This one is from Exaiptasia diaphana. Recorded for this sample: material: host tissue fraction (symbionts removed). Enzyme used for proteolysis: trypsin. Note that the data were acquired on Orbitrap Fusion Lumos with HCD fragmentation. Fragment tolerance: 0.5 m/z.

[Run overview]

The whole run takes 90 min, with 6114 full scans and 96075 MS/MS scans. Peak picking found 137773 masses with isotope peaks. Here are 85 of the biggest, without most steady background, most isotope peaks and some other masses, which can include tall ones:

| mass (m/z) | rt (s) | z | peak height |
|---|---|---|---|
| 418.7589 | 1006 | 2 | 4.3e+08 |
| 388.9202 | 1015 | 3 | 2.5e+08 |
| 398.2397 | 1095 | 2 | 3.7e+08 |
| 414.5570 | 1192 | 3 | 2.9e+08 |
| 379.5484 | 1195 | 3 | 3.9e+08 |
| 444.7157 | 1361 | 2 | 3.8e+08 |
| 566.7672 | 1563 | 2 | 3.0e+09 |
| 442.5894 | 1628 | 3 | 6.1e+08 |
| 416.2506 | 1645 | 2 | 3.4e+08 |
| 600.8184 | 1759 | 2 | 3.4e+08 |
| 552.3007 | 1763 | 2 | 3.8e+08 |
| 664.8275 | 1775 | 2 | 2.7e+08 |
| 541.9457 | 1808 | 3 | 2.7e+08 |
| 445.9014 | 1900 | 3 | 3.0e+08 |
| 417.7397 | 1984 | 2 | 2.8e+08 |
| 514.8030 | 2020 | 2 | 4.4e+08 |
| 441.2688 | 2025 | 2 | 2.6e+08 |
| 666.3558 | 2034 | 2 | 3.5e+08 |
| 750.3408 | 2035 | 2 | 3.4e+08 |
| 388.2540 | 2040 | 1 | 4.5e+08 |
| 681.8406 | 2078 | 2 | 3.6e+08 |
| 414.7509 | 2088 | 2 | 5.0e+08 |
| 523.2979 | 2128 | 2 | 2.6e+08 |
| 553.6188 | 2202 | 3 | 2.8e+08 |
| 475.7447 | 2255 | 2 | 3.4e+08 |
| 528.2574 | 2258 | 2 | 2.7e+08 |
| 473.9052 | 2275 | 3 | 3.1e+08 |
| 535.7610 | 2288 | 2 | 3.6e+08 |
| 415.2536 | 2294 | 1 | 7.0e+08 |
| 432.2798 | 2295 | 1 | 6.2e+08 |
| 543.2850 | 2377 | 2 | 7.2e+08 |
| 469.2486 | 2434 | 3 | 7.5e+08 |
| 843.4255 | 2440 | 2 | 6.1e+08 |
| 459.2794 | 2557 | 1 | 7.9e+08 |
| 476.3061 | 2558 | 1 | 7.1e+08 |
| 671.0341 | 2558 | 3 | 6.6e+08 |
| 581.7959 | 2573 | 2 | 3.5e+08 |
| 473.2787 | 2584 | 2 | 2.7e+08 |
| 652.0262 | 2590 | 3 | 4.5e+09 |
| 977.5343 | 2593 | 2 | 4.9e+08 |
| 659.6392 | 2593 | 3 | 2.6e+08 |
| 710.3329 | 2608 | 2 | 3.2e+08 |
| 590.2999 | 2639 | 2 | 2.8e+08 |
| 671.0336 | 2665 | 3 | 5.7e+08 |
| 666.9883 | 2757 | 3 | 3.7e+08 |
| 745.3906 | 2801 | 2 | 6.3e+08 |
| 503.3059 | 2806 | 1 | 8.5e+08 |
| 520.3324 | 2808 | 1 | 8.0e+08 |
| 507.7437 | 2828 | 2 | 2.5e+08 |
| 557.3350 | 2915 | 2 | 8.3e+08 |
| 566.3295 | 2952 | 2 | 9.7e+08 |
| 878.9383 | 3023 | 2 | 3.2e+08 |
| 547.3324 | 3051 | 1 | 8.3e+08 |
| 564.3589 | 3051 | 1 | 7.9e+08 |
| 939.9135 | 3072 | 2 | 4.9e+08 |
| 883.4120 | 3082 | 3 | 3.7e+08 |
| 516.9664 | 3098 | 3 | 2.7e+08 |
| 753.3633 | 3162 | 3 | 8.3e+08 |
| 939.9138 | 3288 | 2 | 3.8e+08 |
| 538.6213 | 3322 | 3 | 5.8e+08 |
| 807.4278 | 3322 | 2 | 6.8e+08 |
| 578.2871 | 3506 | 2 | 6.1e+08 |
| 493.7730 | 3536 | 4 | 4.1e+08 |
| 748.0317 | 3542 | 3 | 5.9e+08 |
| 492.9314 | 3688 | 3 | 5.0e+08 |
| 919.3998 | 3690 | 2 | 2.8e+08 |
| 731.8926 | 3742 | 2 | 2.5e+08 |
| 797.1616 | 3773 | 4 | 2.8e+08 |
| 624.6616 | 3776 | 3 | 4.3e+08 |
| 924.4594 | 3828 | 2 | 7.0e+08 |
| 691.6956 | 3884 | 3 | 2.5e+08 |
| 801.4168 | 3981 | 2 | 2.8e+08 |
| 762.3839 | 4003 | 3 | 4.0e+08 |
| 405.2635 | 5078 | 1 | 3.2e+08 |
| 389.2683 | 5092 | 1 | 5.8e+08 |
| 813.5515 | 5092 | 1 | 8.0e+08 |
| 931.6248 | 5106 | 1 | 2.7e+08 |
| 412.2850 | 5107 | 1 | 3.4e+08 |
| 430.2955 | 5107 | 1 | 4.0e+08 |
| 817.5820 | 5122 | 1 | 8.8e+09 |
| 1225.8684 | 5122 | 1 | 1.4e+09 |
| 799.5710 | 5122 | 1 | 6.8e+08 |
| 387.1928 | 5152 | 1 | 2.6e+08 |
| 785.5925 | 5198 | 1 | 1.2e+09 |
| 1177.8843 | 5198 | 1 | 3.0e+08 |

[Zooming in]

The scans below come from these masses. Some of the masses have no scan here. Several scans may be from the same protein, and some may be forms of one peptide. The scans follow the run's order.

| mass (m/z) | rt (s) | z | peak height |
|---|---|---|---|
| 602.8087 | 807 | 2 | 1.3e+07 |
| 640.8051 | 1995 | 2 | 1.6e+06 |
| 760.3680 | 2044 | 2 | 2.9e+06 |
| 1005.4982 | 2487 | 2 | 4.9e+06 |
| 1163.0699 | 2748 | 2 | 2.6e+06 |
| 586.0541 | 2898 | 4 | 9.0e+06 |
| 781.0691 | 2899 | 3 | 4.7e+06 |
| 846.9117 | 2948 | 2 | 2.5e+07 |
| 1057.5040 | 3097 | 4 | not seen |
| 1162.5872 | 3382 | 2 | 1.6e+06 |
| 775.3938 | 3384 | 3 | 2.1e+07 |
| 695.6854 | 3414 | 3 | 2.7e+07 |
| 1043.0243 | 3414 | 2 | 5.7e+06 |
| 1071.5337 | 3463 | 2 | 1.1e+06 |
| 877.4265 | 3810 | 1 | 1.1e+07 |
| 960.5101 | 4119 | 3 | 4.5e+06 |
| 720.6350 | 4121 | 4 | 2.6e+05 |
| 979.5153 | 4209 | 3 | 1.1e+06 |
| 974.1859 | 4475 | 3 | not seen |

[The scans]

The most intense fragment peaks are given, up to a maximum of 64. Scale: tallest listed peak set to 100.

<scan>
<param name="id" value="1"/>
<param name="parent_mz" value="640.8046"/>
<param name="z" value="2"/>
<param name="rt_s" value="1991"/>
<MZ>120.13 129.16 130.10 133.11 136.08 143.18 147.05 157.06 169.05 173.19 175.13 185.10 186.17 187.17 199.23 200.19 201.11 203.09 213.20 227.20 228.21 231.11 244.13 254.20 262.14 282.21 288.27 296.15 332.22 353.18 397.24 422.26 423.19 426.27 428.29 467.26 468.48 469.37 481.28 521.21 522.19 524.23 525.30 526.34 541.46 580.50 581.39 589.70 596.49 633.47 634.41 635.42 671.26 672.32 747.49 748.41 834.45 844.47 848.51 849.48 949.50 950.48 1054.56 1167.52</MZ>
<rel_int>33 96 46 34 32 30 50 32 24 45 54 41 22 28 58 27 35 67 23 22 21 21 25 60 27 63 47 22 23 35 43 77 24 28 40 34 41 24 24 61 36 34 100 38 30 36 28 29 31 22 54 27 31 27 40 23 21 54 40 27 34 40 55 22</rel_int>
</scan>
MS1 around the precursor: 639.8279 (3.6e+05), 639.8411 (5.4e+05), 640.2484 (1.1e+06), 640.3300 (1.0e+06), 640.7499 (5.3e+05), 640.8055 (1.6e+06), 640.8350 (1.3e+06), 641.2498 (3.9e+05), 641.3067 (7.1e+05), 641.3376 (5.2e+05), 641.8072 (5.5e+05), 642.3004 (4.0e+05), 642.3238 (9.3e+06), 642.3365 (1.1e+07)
Fragment ions: 129.16 (y1-H2O); 422.26 (y3); 203.09 (b2); 521.21 (y4); 634.41 (y5); 175.13 (a2); 147.05 (y1); 185.10 (b2-H2O); 747.49 (y6); 848.51 (y7); 949.50 (y8); 262.14 (y2); 849.48 (y7 M+1); 635.42 (y5 M+1); 244.13 (y2-H2O); 423.19 (y3 M+1); 748.41 (y6 M+1); 332.22 (b3)
Ranked matches:
1. SDETTLLVC[Carbamidomethyl]DK, 99%
Protein: PDZ domain-containing protein (A0A913X7D8)

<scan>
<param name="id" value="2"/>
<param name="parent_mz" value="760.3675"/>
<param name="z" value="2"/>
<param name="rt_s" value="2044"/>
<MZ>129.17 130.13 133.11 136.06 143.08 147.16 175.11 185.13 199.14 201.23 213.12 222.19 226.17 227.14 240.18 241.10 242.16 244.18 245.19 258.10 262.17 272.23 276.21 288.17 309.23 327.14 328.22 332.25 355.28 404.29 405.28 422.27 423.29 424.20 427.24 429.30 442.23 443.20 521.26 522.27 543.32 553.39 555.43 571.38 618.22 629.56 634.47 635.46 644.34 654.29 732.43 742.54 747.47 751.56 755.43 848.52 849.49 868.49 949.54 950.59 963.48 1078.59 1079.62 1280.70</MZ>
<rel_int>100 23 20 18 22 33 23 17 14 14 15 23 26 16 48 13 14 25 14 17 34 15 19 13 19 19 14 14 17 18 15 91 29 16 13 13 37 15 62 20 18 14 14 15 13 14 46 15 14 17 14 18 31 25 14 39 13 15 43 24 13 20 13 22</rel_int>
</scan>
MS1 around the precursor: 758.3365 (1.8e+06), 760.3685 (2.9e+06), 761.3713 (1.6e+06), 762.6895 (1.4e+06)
Against scan 1, the neutral mass is about 239.13 Da heavier. The peaks in common include scan 1's y1, y2, y3, y4, y5, y6, y7 and y8. Moved by the same mass: that scan's b2 to 442.23 (b4 here), b3 to 571.38 (b5 here).
Fragment ions: 129.17 (y1-H2O); 422.27 (y3); 521.26 (y4); 240.18 (b2); 634.47 (y5); 949.54 (y8); 848.52 (y7); 442.23 (b4); 262.17 (y2); 147.16 (y1); 747.47 (y6); 423.29 (y3 M+1); 244.18 (y2-H2O); 751.56 (precursor-H2O++); 950.59 (y8 M+1); 222.19 (b2-H2O); 1280.70 (y11); 1078.59 (y9); 522.27 (y4 M+1); 327.14 (b3); 309.23 (b3-H2O); 543.32 (a5); 654.29 (b6-H2O); 443.20 (b4 M+1); 571.38 (b5); 635.46 (y5 M+1); 868.49 (b8-H2O); 644.34 (a6); 755.43 (b7-H2O); 1079.62 (y9 M+1); 849.49 (y7 M+1)
Ranked matches:
1. [Gln->pyro-Glu]-QKSDETTLLVC[Carbamidomethyl]DK, 99%
Protein: PDZ domain-containing protein (A0A913X7D8)

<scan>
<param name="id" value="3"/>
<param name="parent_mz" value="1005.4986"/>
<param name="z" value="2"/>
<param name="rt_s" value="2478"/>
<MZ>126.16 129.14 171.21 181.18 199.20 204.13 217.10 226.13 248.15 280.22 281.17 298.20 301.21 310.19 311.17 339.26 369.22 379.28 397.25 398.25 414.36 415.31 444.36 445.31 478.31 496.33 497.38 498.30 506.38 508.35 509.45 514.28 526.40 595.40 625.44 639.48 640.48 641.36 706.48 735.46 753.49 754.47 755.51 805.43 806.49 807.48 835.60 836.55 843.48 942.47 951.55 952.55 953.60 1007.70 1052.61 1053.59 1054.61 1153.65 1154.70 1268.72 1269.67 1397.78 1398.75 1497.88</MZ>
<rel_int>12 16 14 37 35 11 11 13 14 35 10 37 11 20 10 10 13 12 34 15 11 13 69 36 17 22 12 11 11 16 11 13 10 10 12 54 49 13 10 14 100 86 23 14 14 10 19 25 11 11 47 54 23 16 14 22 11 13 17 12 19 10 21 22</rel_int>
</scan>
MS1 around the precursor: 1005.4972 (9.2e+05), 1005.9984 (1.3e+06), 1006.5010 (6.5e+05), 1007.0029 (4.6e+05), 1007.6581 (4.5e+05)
Fragment ions: 753.49 (y7); 444.36 (y4); 639.48 (y6-NH3); 951.55 (y9); 199.20 (b2-H2O); 397.25 (b4-H2O); 836.55 (y8-H2O); 496.33 (b5-H2O); 129.14 (y1-H2O); 735.46 (y7-H2O); 1052.61 (y10); 248.15 (y2); 514.28 (b5); 1153.65 (y11); 415.31 (b4); 1268.72 (y12); 217.10 (b2); 1397.78 (y13); 595.40 (b6-H2O)
Ranked matches:
1. SEPTVVEDTTPTPPDPVTK, 99%
Protein: PDZ domain-containing protein (A0A913X7D8)

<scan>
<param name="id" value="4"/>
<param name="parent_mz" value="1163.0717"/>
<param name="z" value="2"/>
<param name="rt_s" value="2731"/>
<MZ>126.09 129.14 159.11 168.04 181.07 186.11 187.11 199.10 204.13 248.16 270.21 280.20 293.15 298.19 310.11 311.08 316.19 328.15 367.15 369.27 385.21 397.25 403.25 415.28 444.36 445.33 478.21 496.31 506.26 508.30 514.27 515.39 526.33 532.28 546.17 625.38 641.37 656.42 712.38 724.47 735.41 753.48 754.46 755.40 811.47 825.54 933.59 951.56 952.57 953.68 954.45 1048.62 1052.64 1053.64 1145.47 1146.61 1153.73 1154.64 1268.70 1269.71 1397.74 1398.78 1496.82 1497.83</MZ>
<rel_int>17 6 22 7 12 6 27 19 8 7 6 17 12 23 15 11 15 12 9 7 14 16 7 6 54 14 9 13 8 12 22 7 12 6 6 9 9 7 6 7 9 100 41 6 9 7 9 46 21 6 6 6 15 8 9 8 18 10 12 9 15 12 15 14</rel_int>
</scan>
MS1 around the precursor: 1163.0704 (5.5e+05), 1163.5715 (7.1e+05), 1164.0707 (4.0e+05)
Relative to scan 3, the neutral mass is about 315.15 Da heavier. Recurring here: that scan's y2, y4, y7, y9, y10, y11, y12 and y13. Shifted by that mass: scan 3's b2 to 532.28 (b5 here).
Fragment ions: 753.48 (y7); 444.36 (y4); 951.56 (y9); 754.46 (y7 M+1); 187.11 (b2); 298.19 (b3-H2O); 514.27 (b5-H2O); 159.11 (a2); 952.57 (y9 M+1); 1153.73 (y11); 1052.64 (y10); 316.19 (b3); 1397.74 (y13); 1496.82 (y14); 1497.83 (y14 M+1); 445.33 (y4 M+1); 385.21 (b4-H2O); 1398.78 (y13 M+1); 1268.70 (y12); 1154.64 (y11 M+1); 735.41 (y7-H2O); 1269.71 (y12 M+1); 933.59 (y9-H2O); 811.47 (b8-H2O); 1053.64 (y10 M+1); 403.25 (b4); 515.39 (b5-H2O M+1); 248.16 (y2); 656.42 (y6); 532.28 (b5); 712.38 (b7-H2O); 129.14 (y1-H2O)
Ranked matches:
1. SVESEPTVVEDTTPTPPDPVTK, 99%
Protein: PDZ domain-containing protein (A0A913X7D8)

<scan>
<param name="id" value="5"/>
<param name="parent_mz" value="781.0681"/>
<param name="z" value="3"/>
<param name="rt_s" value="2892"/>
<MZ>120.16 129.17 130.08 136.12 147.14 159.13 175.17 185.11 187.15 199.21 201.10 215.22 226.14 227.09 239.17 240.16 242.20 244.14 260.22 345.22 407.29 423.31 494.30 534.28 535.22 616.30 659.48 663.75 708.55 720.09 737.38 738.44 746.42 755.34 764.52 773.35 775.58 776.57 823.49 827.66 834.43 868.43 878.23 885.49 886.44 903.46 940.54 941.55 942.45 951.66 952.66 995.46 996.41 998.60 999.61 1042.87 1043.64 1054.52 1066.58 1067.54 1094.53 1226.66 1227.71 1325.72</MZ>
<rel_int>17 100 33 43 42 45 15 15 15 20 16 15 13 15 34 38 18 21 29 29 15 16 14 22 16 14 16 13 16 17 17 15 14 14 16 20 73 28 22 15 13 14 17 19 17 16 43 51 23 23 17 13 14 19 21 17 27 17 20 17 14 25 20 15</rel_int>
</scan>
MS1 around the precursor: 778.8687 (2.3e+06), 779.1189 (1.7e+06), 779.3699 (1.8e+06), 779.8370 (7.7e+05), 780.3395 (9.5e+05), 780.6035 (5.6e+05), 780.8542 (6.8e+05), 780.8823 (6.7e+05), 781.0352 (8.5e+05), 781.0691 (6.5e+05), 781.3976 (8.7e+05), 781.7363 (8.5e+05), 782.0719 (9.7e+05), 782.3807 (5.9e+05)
Fragment ions: 129.17 (y1-H2O or b2++); 136.12 (immonium Y); 147.14 (y1); 240.16 (b2-NH3); 239.17 (b2-H2O); 345.22 (b6++); 260.22 (y2); 1226.66 (y10); 951.66 (y8); 823.49 (y7); 999.61 (y17++ or b9-NH3); 773.35 (b7-NH3); 1227.71 (y10 M+1); 1066.58 (y9); 885.49 (b8-H2O); 998.60 (b9-H2O); 242.20 (y2-H2O); 952.66 (y8 M+1); 720.09 (y12++); 423.31 (y3); 708.55 (y6); 903.46 (b8); 1325.72 (y11); 494.30 (y4)
Ranked matches:
1. QKSDETTLLVC[Carbamidomethyl]DKDTLAYLK, 99%
Protein: PDZ domain-containing protein (A0A913X7D8)

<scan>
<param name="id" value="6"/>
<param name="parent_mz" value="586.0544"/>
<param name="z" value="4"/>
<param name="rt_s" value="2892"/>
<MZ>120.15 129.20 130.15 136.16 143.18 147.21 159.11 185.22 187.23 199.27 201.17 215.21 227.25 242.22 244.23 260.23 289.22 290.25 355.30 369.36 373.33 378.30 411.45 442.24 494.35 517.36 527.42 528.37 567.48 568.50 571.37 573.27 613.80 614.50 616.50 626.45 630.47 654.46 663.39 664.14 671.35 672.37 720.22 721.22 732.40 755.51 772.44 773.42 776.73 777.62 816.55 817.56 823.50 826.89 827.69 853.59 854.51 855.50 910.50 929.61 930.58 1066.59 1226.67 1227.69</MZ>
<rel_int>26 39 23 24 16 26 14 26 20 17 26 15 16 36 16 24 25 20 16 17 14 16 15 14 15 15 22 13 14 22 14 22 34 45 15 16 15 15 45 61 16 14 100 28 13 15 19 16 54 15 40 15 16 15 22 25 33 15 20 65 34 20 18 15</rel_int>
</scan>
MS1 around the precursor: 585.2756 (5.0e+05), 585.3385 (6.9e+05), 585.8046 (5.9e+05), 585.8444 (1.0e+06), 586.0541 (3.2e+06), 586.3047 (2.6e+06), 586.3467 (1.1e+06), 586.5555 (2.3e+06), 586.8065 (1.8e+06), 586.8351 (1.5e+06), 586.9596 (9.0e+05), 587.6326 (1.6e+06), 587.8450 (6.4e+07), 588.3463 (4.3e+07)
Same neutral mass as scan 5, in a different charge state and at about the same time. Shared peaks include scan 5's y1, y2, y4, y7, y9, y10 and y12++.
Fragment ions: 720.22 (y12++); 776.73 (y13++); 663.39 (y11++); 129.20 (b2++ or y1-H2O); 242.22 (y2-H2O); 613.80 (y10++); 147.21 (y1); 136.16 (immonium Y); 260.23 (y2); 1066.59 (y9); 772.44 (b7-H2O); 1226.67 (y10); 823.50 (y7); 671.35 (b6-H2O); 494.35 (y4); 826.89 (y14++); 1227.69 (y10 M+1); 442.24 (b4-NH3)
Ranked matches:
1. QKSDETTLLVC[Carbamidomethyl]DKDTLAYLK, 99%
Protein: PDZ domain-containing protein (A0A913X7D8)

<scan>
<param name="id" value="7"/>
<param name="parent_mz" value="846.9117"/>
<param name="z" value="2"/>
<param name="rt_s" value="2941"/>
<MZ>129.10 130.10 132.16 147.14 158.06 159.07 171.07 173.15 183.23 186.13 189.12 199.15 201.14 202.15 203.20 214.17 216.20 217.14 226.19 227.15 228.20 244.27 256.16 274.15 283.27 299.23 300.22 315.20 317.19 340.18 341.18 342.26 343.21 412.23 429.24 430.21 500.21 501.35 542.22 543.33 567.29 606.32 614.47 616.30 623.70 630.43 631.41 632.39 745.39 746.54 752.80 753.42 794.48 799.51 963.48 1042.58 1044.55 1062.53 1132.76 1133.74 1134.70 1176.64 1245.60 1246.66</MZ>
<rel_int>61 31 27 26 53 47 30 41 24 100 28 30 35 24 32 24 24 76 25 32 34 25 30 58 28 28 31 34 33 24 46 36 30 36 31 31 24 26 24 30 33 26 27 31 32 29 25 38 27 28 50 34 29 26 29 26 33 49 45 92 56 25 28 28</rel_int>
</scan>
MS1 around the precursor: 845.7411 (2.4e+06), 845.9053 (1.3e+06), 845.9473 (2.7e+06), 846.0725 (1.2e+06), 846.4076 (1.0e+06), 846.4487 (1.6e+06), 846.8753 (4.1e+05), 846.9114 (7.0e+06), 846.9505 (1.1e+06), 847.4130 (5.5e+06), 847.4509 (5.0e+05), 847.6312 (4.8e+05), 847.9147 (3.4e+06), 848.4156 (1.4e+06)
Fragment ions: 217.14 (b2); 274.15 (b3); 1062.53 (b10); 632.39 (b12++); 412.23 (y4-H2O); 1044.55 (b10-H2O); 317.19 (y3); 203.20 (y2); 616.30 (b6-H2O); 430.21 (y4 or b5-H2O); 256.16 (b3-H2O); 199.15 (b2-H2O); 963.48 (b9); 1245.60 (y11 or b12-H2O); 189.12 (a2); 299.23 (y3-H2O); 614.47 (y11-H2O++ or y6-NH3); 132.16 (y1); 606.32 (a6); 1042.58 (y10-NH3); 1176.64 (b11); 631.41 (y6); 500.21 (y5-NH3)
Ranked matches:
1. TDGSSWSNKVNSINAL, 99%
Protein: PDZ domain-containing protein (A0A913X7D8)

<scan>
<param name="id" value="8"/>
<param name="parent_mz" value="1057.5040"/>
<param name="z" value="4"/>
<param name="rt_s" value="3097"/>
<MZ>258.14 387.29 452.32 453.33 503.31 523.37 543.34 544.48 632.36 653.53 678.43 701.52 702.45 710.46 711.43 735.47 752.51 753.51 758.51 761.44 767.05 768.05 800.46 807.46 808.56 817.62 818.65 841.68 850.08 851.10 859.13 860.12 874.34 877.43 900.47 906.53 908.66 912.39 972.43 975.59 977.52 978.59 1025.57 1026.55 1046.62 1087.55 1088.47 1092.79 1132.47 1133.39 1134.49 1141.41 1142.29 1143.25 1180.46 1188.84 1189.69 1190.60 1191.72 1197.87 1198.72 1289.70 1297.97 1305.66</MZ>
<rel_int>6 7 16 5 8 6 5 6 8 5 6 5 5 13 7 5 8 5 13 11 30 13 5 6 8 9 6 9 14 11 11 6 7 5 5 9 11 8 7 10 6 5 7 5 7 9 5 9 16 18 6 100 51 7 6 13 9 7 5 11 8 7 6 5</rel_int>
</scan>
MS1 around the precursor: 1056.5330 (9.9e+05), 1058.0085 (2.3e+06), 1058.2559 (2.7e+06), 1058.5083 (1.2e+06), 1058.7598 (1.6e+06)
Fragment ions: 1141.41 (y21++); 767.05 (b13++); 1188.84 (y22-H2O++); 710.46 (b12++); 908.66 (b16-H2O++); 1197.87 (y22++); 761.44 (y6); 975.59 (y8); 1087.55 (b9); 1092.79 (y20++); 817.62 (b14++); 503.31 (y4); 632.36 (y5); 1046.62 (y9); 972.43 (b8); 544.48 (b9++); 1297.97 (y24++); 258.14 (b2); 543.34 (b4); 800.46 (b6); 1088.47 (b9 M+1); 1305.66 (b11)
Ranked matches:
1. EQERPC[Carbamidomethyl]TADM[Oxidation]ANLTTVIPPEKPEEVANGSATIEEVQEK, 99%
Protein: PDZ domain-containing protein (A0A913X7D8)

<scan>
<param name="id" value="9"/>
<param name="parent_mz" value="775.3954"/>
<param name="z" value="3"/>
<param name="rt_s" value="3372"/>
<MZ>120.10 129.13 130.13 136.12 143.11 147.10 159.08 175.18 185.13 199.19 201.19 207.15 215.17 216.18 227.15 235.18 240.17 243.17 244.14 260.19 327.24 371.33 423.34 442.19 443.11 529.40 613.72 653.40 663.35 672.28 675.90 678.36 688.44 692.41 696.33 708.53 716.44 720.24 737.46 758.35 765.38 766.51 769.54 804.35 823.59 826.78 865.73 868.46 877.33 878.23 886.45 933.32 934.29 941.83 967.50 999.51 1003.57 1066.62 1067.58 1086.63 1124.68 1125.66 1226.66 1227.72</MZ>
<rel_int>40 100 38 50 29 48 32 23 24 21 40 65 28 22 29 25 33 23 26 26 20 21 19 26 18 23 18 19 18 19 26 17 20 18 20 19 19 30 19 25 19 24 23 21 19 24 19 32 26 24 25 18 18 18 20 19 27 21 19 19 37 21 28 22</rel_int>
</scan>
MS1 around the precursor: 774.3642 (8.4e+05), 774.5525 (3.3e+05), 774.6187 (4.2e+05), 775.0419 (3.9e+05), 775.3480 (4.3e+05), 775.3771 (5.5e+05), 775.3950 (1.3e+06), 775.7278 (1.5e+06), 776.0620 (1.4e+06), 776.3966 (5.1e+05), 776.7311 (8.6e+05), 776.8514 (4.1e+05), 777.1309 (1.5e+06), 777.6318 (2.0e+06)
Against scan 5, this peptide measures about 17.02 Da lighter. The peaks in common include scan 5's y1, y2, y3, y6, y7, y9, y10 and y12++. Moved by the same mass: that scan's b8 to 886.45.
Fragment ions: 129.13 (y1-H2O); 136.12 (immonium Y); 147.10 (y1); 240.17 (b2); 868.46 (b8-H2O or y15-H2O++); 720.24 (y12++); 1226.66 (y10); 260.19 (y2); 442.19 (b4); 886.45 (b8); 243.17 (y2-NH3); 769.54 (precursor-H2O+++); 1227.72 (y10 M+1); 1066.62 (y9); 327.24 (b3); 423.34 (y3); 708.53 (y6); 999.51 (b9 or y17++); 823.59 (y7); 672.28 (b6); 663.35 (y11++); 613.72 (y10++); 678.36 (b12-H2O++)
Ranked matches:
1. [Gln->pyro-Glu]-QKSDETTLLVC[Carbamidomethyl]DKDTLAYLK, 99%
Protein: PDZ domain-containing protein (A0A913X7D8)

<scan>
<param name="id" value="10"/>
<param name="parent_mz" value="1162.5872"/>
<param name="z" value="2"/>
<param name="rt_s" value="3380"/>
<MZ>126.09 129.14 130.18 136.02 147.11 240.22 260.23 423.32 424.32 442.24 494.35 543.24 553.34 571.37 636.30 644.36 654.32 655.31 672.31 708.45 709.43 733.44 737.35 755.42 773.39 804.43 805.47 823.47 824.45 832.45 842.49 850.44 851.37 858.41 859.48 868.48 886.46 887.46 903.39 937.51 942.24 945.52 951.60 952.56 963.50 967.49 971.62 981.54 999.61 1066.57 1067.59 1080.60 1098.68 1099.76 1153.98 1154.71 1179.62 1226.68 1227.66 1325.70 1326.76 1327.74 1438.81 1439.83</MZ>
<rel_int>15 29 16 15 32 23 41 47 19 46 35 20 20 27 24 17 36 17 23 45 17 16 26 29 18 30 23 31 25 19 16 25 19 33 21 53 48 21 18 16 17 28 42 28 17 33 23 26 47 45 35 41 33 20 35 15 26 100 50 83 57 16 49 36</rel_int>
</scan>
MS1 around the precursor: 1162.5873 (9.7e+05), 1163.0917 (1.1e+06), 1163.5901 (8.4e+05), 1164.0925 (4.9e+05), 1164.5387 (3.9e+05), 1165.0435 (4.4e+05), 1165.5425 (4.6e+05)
Same neutral mass as scan 9, in a different charge state and at about the same time. The peaks in common include scan 9's b8, y1, y2, y3, y6, y7, y9 and y10.
Fragment ions: 1226.68 (y10); 1325.70 (y11); 1326.76 (y11 M+1); 868.48 (b8-H2O); 1227.66 (y10 M+1); 1438.81 (y12); 886.46 (b8); 999.61 (b9 or y17++); 423.32 (y3); 442.24 (b4); 1066.57 (y9); 708.45 (y6); 951.60 (y8); 260.23 (y2); 1080.60 (b10-H2O); 654.32 (b6-H2O); 1439.83 (y12 M+1); 1067.59 (y9 M+1); 494.35 (y4); 1153.98 (precursor-H2O++); 1098.68 (b10); 858.41 (a8); 147.11 (y1); 823.47 (y7); 755.42 (b7-H2O); 129.14 (y1-H2O); 952.56 (y8 M+1); 571.37 (b5); 981.54 (b9-H2O); 240.22 (b2); 672.31 (b6); 971.62 (a9); 887.46 (b8 M+1); 543.24 (a5); 1099.76 (b10 M+1); 553.34 (b5-H2O); 773.39 (b7); 644.36 (a6); 709.43 (y6 M+1); 942.24 (y16++); 136.02 (immonium Y)
Ranked matches:
1. [Gln->pyro-Glu]-QKSDETTLLVC[Carbamidomethyl]DKDTLAYLK, 99%
Protein: PDZ domain-containing protein (A0A913X7D8)

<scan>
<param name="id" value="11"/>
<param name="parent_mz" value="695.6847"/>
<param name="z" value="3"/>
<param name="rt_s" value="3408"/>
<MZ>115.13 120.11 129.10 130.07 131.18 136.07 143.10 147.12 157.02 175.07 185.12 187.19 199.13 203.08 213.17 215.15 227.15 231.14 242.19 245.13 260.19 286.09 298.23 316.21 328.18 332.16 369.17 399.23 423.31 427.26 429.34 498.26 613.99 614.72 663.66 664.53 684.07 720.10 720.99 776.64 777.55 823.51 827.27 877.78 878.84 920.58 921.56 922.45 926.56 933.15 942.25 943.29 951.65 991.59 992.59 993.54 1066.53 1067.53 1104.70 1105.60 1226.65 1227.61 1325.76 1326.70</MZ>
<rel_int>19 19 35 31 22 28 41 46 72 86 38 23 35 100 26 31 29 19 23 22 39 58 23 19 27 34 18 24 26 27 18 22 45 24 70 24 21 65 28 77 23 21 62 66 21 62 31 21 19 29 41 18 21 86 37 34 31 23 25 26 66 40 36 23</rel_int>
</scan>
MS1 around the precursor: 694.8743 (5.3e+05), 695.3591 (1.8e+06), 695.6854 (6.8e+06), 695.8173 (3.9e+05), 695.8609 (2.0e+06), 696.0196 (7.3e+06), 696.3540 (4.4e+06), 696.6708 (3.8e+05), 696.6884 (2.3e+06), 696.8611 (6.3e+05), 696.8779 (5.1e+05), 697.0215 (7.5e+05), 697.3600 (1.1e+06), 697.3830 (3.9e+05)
Against scan 5, the neutral mass is about 256.15 Da lighter. Recurring here: scan 5's y2, y3, y7, y8, y9, y10, y11 and y12++.
Fragment ions: 203.08 (b2); 175.07 (a2); 776.64 (y13++); 663.66 (y11++); 877.78 (y15++); 1226.65 (y10); 720.10 (y12++); 827.27 (y14++); 147.12 (y1); 613.99 (y10++); 942.25 (y16++); 1227.61 (y10 M+1); 260.19 (y2); 185.12 (b2-H2O); 1325.76 (y11); 129.10 (y1-H2O); 332.16 (b3); 1066.53 (y9); 933.15 (y16-H2O++); 136.07 (immonium Y); 423.31 (y3); 1326.70 (y11 M+1); 1067.53 (y9 M+1); 242.19 (y2-H2O); 951.65 (y8); 823.51 (y7)
Ranked matches:
1. SDETTLLVC[Carbamidomethyl]DKDTLAYLK, 99%
Protein: PDZ domain-containing protein (A0A913X7D8)

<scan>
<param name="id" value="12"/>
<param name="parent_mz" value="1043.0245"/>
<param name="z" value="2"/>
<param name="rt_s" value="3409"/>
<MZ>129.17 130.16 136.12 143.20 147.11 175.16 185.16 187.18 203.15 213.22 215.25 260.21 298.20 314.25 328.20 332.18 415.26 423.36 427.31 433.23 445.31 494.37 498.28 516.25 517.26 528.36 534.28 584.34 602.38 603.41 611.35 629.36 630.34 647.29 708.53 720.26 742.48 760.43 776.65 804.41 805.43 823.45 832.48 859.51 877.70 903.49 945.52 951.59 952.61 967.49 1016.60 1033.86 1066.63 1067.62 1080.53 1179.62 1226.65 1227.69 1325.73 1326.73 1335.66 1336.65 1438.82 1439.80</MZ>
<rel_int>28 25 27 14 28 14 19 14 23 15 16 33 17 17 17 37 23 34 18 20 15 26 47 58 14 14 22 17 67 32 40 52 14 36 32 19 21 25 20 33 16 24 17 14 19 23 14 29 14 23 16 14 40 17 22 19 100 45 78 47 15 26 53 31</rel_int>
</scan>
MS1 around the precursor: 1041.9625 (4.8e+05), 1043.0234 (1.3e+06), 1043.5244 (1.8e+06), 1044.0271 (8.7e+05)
Same neutral mass as scan 11, at another charge and at about the same time. Recurring here: that scan's y3, y7, y8, y9, y10, y11, y13++ and y15++.
Fragment ions: 1226.65 (y10); 1325.73 (y11); 516.25 (b5-H2O); 1438.82 (y12); 629.36 (b6-H2O); 1326.73 (y11 M+1); 1227.69 (y10 M+1); 1066.63 (y9); 332.18 (b3); 647.29 (b6); 423.36 (y3); 260.21 (y2); 708.53 (y6); 1439.80 (y12 M+1); 951.59 (y8); 129.17 (y1-H2O); 147.11 (y1); 136.12 (immonium Y); 494.37 (y4); 760.43 (b7); 823.45 (y7); 415.26 (b4-H2O); 203.15 (b2); 534.28 (b5); 742.48 (b7-H2O); 433.23 (b4); 776.65 (y13++); 877.70 (y15++); 185.16 (b2-H2O); 1067.62 (y9 M+1); 314.25 (b3-H2O); 175.16 (a2); 517.26 (b5-H2O M+1); 952.61 (y8 M+1); 859.51 (b8); 630.34 (b6-H2O M+1)
Ranked matches:
1. SDETTLLVC[Carbamidomethyl]DKDTLAYLK, 99%
Protein: PDZ domain-containing protein (A0A913X7D8)

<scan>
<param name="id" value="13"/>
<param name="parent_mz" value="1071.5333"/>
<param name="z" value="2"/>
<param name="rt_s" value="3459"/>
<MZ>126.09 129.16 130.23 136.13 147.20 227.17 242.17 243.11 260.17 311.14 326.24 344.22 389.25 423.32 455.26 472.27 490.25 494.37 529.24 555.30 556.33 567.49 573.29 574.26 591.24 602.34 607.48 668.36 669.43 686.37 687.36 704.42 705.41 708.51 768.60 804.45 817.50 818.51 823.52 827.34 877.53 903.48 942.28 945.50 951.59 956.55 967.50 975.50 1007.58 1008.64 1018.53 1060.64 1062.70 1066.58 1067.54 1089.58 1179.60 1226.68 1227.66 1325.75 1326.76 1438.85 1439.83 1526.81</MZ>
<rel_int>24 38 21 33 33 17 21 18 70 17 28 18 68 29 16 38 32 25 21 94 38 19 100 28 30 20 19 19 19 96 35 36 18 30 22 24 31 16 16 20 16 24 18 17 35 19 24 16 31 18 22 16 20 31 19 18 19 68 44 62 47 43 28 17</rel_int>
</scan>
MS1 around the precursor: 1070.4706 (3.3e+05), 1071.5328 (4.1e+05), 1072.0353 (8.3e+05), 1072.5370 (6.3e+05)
Relative to scan 12, the neutral mass is about 57.02 Da heavier. Shared peaks include scan 12's y6, y7, y8, y9, y10, y11, y12 and y15++. Shifted by that mass: that scan's b2 to 260.17, b3 to 389.25, b4 to 490.25, b5 to 591.24, b6 to 704.42.
Fragment ions: 573.29 (b5-H2O); 686.37 (b6-H2O); 260.17 (b2); 389.25 (b3); 1226.68 (y10); 1325.75 (y11); 1326.76 (y11 M+1); 1227.66 (y10 M+1); 1438.85 (y12); 129.16 (y1-H2O); 472.27 (b4-H2O); 704.42 (b6); 687.36 (b6-H2O M+1); 951.59 (y8); 136.13 (immonium Y); 147.20 (y1); 490.25 (b4); 817.50 (b7); 1066.58 (y9); 591.24 (b5); 708.51 (y6); 423.32 (y3); 574.26 (b5-H2O M+1); 1439.83 (y12 M+1); 494.37 (y4); 768.60 (b13++); 242.17 (b2-H2O); 827.34 (y14++); 1062.70 (precursor-H2O++); 607.48 (y5); 1067.54 (y9 M+1); 942.28 (y16++ or b16++); 705.41 (b6 M+1); 823.52 (y7); 818.51 (b7 M+1); 877.53 (y15++)
Ranked matches:
1. [Carbamidomethyl]-SDETTLLVC[Carbamidomethyl]DKDTLAYLK, 75%
Protein: PDZ domain-containing protein (A0A913X7D8), if the peptide is right

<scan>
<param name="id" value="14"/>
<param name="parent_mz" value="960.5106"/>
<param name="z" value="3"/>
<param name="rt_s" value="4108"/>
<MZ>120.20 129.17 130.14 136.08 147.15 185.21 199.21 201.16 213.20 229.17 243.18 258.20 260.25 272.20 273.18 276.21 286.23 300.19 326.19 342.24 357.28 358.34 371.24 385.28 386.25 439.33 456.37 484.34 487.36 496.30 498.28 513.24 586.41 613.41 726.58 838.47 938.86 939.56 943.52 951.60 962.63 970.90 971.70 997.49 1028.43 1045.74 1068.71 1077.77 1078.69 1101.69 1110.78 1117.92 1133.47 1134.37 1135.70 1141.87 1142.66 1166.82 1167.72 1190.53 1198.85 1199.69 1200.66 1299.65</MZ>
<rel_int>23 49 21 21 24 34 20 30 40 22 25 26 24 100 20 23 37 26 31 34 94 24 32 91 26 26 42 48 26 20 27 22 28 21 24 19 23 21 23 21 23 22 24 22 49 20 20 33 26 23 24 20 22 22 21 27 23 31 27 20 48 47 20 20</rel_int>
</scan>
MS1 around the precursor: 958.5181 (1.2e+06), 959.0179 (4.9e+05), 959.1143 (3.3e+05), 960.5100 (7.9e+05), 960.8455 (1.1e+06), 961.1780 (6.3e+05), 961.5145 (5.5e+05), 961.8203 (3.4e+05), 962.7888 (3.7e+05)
Fragment ions: 272.20 (b3); 357.28 (a4); 385.28 (b4); 129.17 (a2 or y1-H2O); 1028.43 (y18++); 1198.85 (y21++); 484.34 (b5); 1199.69 (y10); 456.37 (a5); 1077.77 (y19++); 586.41 (y5); 386.25 (b4 M+1); 487.36 (y4); 243.18 (y2-NH3); 726.58 (b7); 147.15 (y1); 260.25 (y2); 939.56 (b9); 1200.66 (y10 M+1); 1068.71 (y19-H2O++)
Ranked matches:
1. VGDIVIEVNGQNVETLTHM[Oxidation]EVVNLIK, 90%
Protein: PDZ domain-containing protein (A0A913X7D8)

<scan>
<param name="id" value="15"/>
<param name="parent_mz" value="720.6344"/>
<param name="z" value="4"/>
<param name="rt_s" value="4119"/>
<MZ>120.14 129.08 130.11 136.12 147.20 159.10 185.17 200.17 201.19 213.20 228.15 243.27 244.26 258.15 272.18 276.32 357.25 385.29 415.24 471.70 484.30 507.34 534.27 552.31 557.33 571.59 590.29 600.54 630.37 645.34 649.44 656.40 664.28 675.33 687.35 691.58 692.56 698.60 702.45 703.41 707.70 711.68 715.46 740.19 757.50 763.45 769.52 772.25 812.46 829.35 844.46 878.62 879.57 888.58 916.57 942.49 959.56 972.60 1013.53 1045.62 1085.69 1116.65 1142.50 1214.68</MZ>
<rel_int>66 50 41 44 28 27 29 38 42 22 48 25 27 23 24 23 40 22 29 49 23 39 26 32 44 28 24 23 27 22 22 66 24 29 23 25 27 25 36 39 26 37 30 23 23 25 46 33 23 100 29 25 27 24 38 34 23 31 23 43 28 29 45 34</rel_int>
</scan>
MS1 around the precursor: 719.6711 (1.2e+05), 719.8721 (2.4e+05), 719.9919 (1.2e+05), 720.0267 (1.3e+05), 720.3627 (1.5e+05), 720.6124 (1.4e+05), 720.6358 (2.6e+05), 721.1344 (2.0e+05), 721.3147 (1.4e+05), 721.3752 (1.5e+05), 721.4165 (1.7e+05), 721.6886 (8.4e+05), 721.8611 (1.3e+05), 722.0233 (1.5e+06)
Same neutral mass as scan 14, at another charge and at about the same time. The peaks in common include scan 14's b3, b4, b5 and y1.
Fragment ions: 129.08 (a2 or y1-H2O); 1142.50 (y20++); 942.49 (y16++); 772.25 (y13++); 147.20 (y1); 244.26 (y4++ or a3); 707.70 (y12++); 878.62 (y15++); 272.18 (b3); 812.46 (y14-H2O++); 600.54 (y10++); 484.30 (b5); 385.29 (b4)
Ranked matches:
1. VGDIVIEVNGQNVETLTHM[Oxidation]EVVNLIK, 99%
Protein: PDZ domain-containing protein (A0A913X7D8)

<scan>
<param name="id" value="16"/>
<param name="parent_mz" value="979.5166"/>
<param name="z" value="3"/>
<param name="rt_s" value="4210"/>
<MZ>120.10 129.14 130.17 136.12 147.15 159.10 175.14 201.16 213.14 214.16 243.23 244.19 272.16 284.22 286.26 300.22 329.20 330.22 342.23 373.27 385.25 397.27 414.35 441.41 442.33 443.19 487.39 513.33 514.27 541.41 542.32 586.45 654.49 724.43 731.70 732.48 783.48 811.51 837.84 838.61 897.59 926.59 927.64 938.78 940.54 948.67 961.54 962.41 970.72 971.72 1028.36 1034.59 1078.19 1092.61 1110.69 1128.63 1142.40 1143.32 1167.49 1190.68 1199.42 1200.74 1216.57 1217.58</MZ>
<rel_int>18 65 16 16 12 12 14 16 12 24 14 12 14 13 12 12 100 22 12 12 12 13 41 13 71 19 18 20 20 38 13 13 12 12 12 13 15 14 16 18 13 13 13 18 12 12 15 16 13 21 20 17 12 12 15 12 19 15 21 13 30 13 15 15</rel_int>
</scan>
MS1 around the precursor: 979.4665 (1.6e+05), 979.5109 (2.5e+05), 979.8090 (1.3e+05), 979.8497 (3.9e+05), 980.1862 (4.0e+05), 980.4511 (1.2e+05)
Relative to scan 14, this peptide measures about 57.02 Da heavier. The peaks in common include that scan's y1, y4, y5 and y18++. Moved by the same mass: scan 14's b3 to 329.20, b4 to 442.33, b5 to 541.41, b7 to 783.48.
Fragment ions: 329.20 (b3); 442.33 (b4); 129.14 (a1 or y1-H2O); 414.35 (a4); 541.41 (b5); 214.16 (b2); 1028.36 (y18++); 513.33 (a5); 1142.40 (y20++); 443.19 (b4 M+1); 487.39 (y4); 961.54 (y8); 783.48 (b7); 243.23 (y2-NH3); 542.32 (b5 M+1); 586.45 (y5); 373.27 (y3); 147.15 (y1); 654.49 (b6)
Ranked matches:
1. [Carbamidomethyl]-VGDIVIEVNGQNVETLTHM[Oxidation]EVVNLIK, 75%
Protein: PDZ domain-containing protein (A0A913X7D8), if the peptide is right

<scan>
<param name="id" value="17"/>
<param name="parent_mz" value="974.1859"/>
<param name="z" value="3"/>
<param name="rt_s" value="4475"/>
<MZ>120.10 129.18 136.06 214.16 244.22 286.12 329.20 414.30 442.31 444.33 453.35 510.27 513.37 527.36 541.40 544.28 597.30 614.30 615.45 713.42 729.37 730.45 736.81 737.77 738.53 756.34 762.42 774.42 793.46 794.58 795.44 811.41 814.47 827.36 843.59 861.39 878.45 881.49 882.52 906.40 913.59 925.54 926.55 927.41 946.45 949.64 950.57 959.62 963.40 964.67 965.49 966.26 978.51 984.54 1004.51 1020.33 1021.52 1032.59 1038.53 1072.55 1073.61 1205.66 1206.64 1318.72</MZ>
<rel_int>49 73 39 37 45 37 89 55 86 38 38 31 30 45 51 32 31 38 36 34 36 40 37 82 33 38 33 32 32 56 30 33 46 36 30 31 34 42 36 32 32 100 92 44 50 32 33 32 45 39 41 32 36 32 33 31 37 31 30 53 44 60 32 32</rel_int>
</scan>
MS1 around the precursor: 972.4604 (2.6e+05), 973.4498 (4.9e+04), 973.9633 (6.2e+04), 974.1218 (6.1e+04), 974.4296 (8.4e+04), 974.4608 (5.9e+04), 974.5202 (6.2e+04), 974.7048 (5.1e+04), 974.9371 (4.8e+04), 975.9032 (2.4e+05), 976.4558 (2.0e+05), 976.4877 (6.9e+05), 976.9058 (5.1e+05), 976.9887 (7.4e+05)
Fragment ions: 329.20 (b3); 442.31 (b4); 129.18 (a1 or y1-H2O); 541.40 (b5); 814.47 (y7); 963.40 (y17++); 214.16 (b2); 827.36 (y22+++); 762.42 (b14++); 1020.33 (y18++); 513.37 (a5)
Ranked matches:
1. [Carbamidomethyl]-VGDIVIEVNGQNVETLTHMEVVNLIK, 40%
Protein: PDZ domain-containing protein (A0A913X7D8), if the peptide is right

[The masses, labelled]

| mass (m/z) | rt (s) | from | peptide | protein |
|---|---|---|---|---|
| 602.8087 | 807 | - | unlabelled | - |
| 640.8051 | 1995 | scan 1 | SDETTLLVC[Carbamidomethyl]DK | PDZ domain-containing protein (A0A913X7D8) |
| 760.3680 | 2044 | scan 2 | [Gln->pyro-Glu]-QKSDETTLLVC[Carbamidomethyl]DK | PDZ domain-containing protein (A0A913X7D8) |
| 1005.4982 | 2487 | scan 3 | SEPTVVEDTTPTPPDPVTK | PDZ domain-containing protein (A0A913X7D8) |
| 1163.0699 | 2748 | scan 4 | SVESEPTVVEDTTPTPPDPVTK | PDZ domain-containing protein (A0A913X7D8) |
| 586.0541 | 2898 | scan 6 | QKSDETTLLVC[Carbamidomethyl]DKDTLAYLK | PDZ domain-containing protein (A0A913X7D8) |
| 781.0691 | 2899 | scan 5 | QKSDETTLLVC[Carbamidomethyl]DKDTLAYLK | PDZ domain-containing protein (A0A913X7D8) |
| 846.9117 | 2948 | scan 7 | TDGSSWSNKVNSINAL | PDZ domain-containing protein (A0A913X7D8) |
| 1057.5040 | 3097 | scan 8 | EQERPC[Carbamidomethyl]TADM[Oxidation]ANLTTVIPPEKPEEVANGSATIEEVQEK | PDZ domain-containing protein (A0A913X7D8) |
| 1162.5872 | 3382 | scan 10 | [Gln->pyro-Glu]-QKSDETTLLVC[Carbamidomethyl]DKDTLAYLK | PDZ domain-containing protein (A0A913X7D8) |
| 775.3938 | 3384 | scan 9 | [Gln->pyro-Glu]-QKSDETTLLVC[Carbamidomethyl]DKDTLAYLK | PDZ domain-containing protein (A0A913X7D8) |
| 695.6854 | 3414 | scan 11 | SDETTLLVC[Carbamidomethyl]DKDTLAYLK | PDZ domain-containing protein (A0A913X7D8) |
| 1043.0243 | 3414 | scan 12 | SDETTLLVC[Carbamidomethyl]DKDTLAYLK | PDZ domain-containing protein (A0A913X7D8) |
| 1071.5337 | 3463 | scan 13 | [Carbamidomethyl]-SDETTLLVC[Carbamidomethyl]DKDTLAYLK (uncertain) | PDZ domain-containing protein (A0A913X7D8), if the peptide is right |
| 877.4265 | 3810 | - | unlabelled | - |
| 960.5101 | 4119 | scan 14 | VGDIVIEVNGQNVETLTHM[Oxidation]EVVNLIK | PDZ domain-containing protein (A0A913X7D8) |
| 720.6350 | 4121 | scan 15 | VGDIVIEVNGQNVETLTHM[Oxidation]EVVNLIK | PDZ domain-containing protein (A0A913X7D8) |
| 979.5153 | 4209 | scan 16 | [Carbamidomethyl]-VGDIVIEVNGQNVETLTHM[Oxidation]EVVNLIK (uncertain) | PDZ domain-containing protein (A0A913X7D8), if the peptide is right |
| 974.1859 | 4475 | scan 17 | [Carbamidomethyl]-VGDIVIEVNGQNVETLTHMEVVNLIK (only a guess) | PDZ domain-containing protein (A0A913X7D8), if the peptide is right |

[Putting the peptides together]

- Scans 1, 2, 3, 4, 5, 6, 7, 8, 9, 10, 11, 12, 14 and 15: 9 peptides of PDZ domain-containing protein (A0A913X7D8). These scans cover residues 73-178 and 270-285 of its 285 residues. Scans 13, 16 and 17 may belong here too.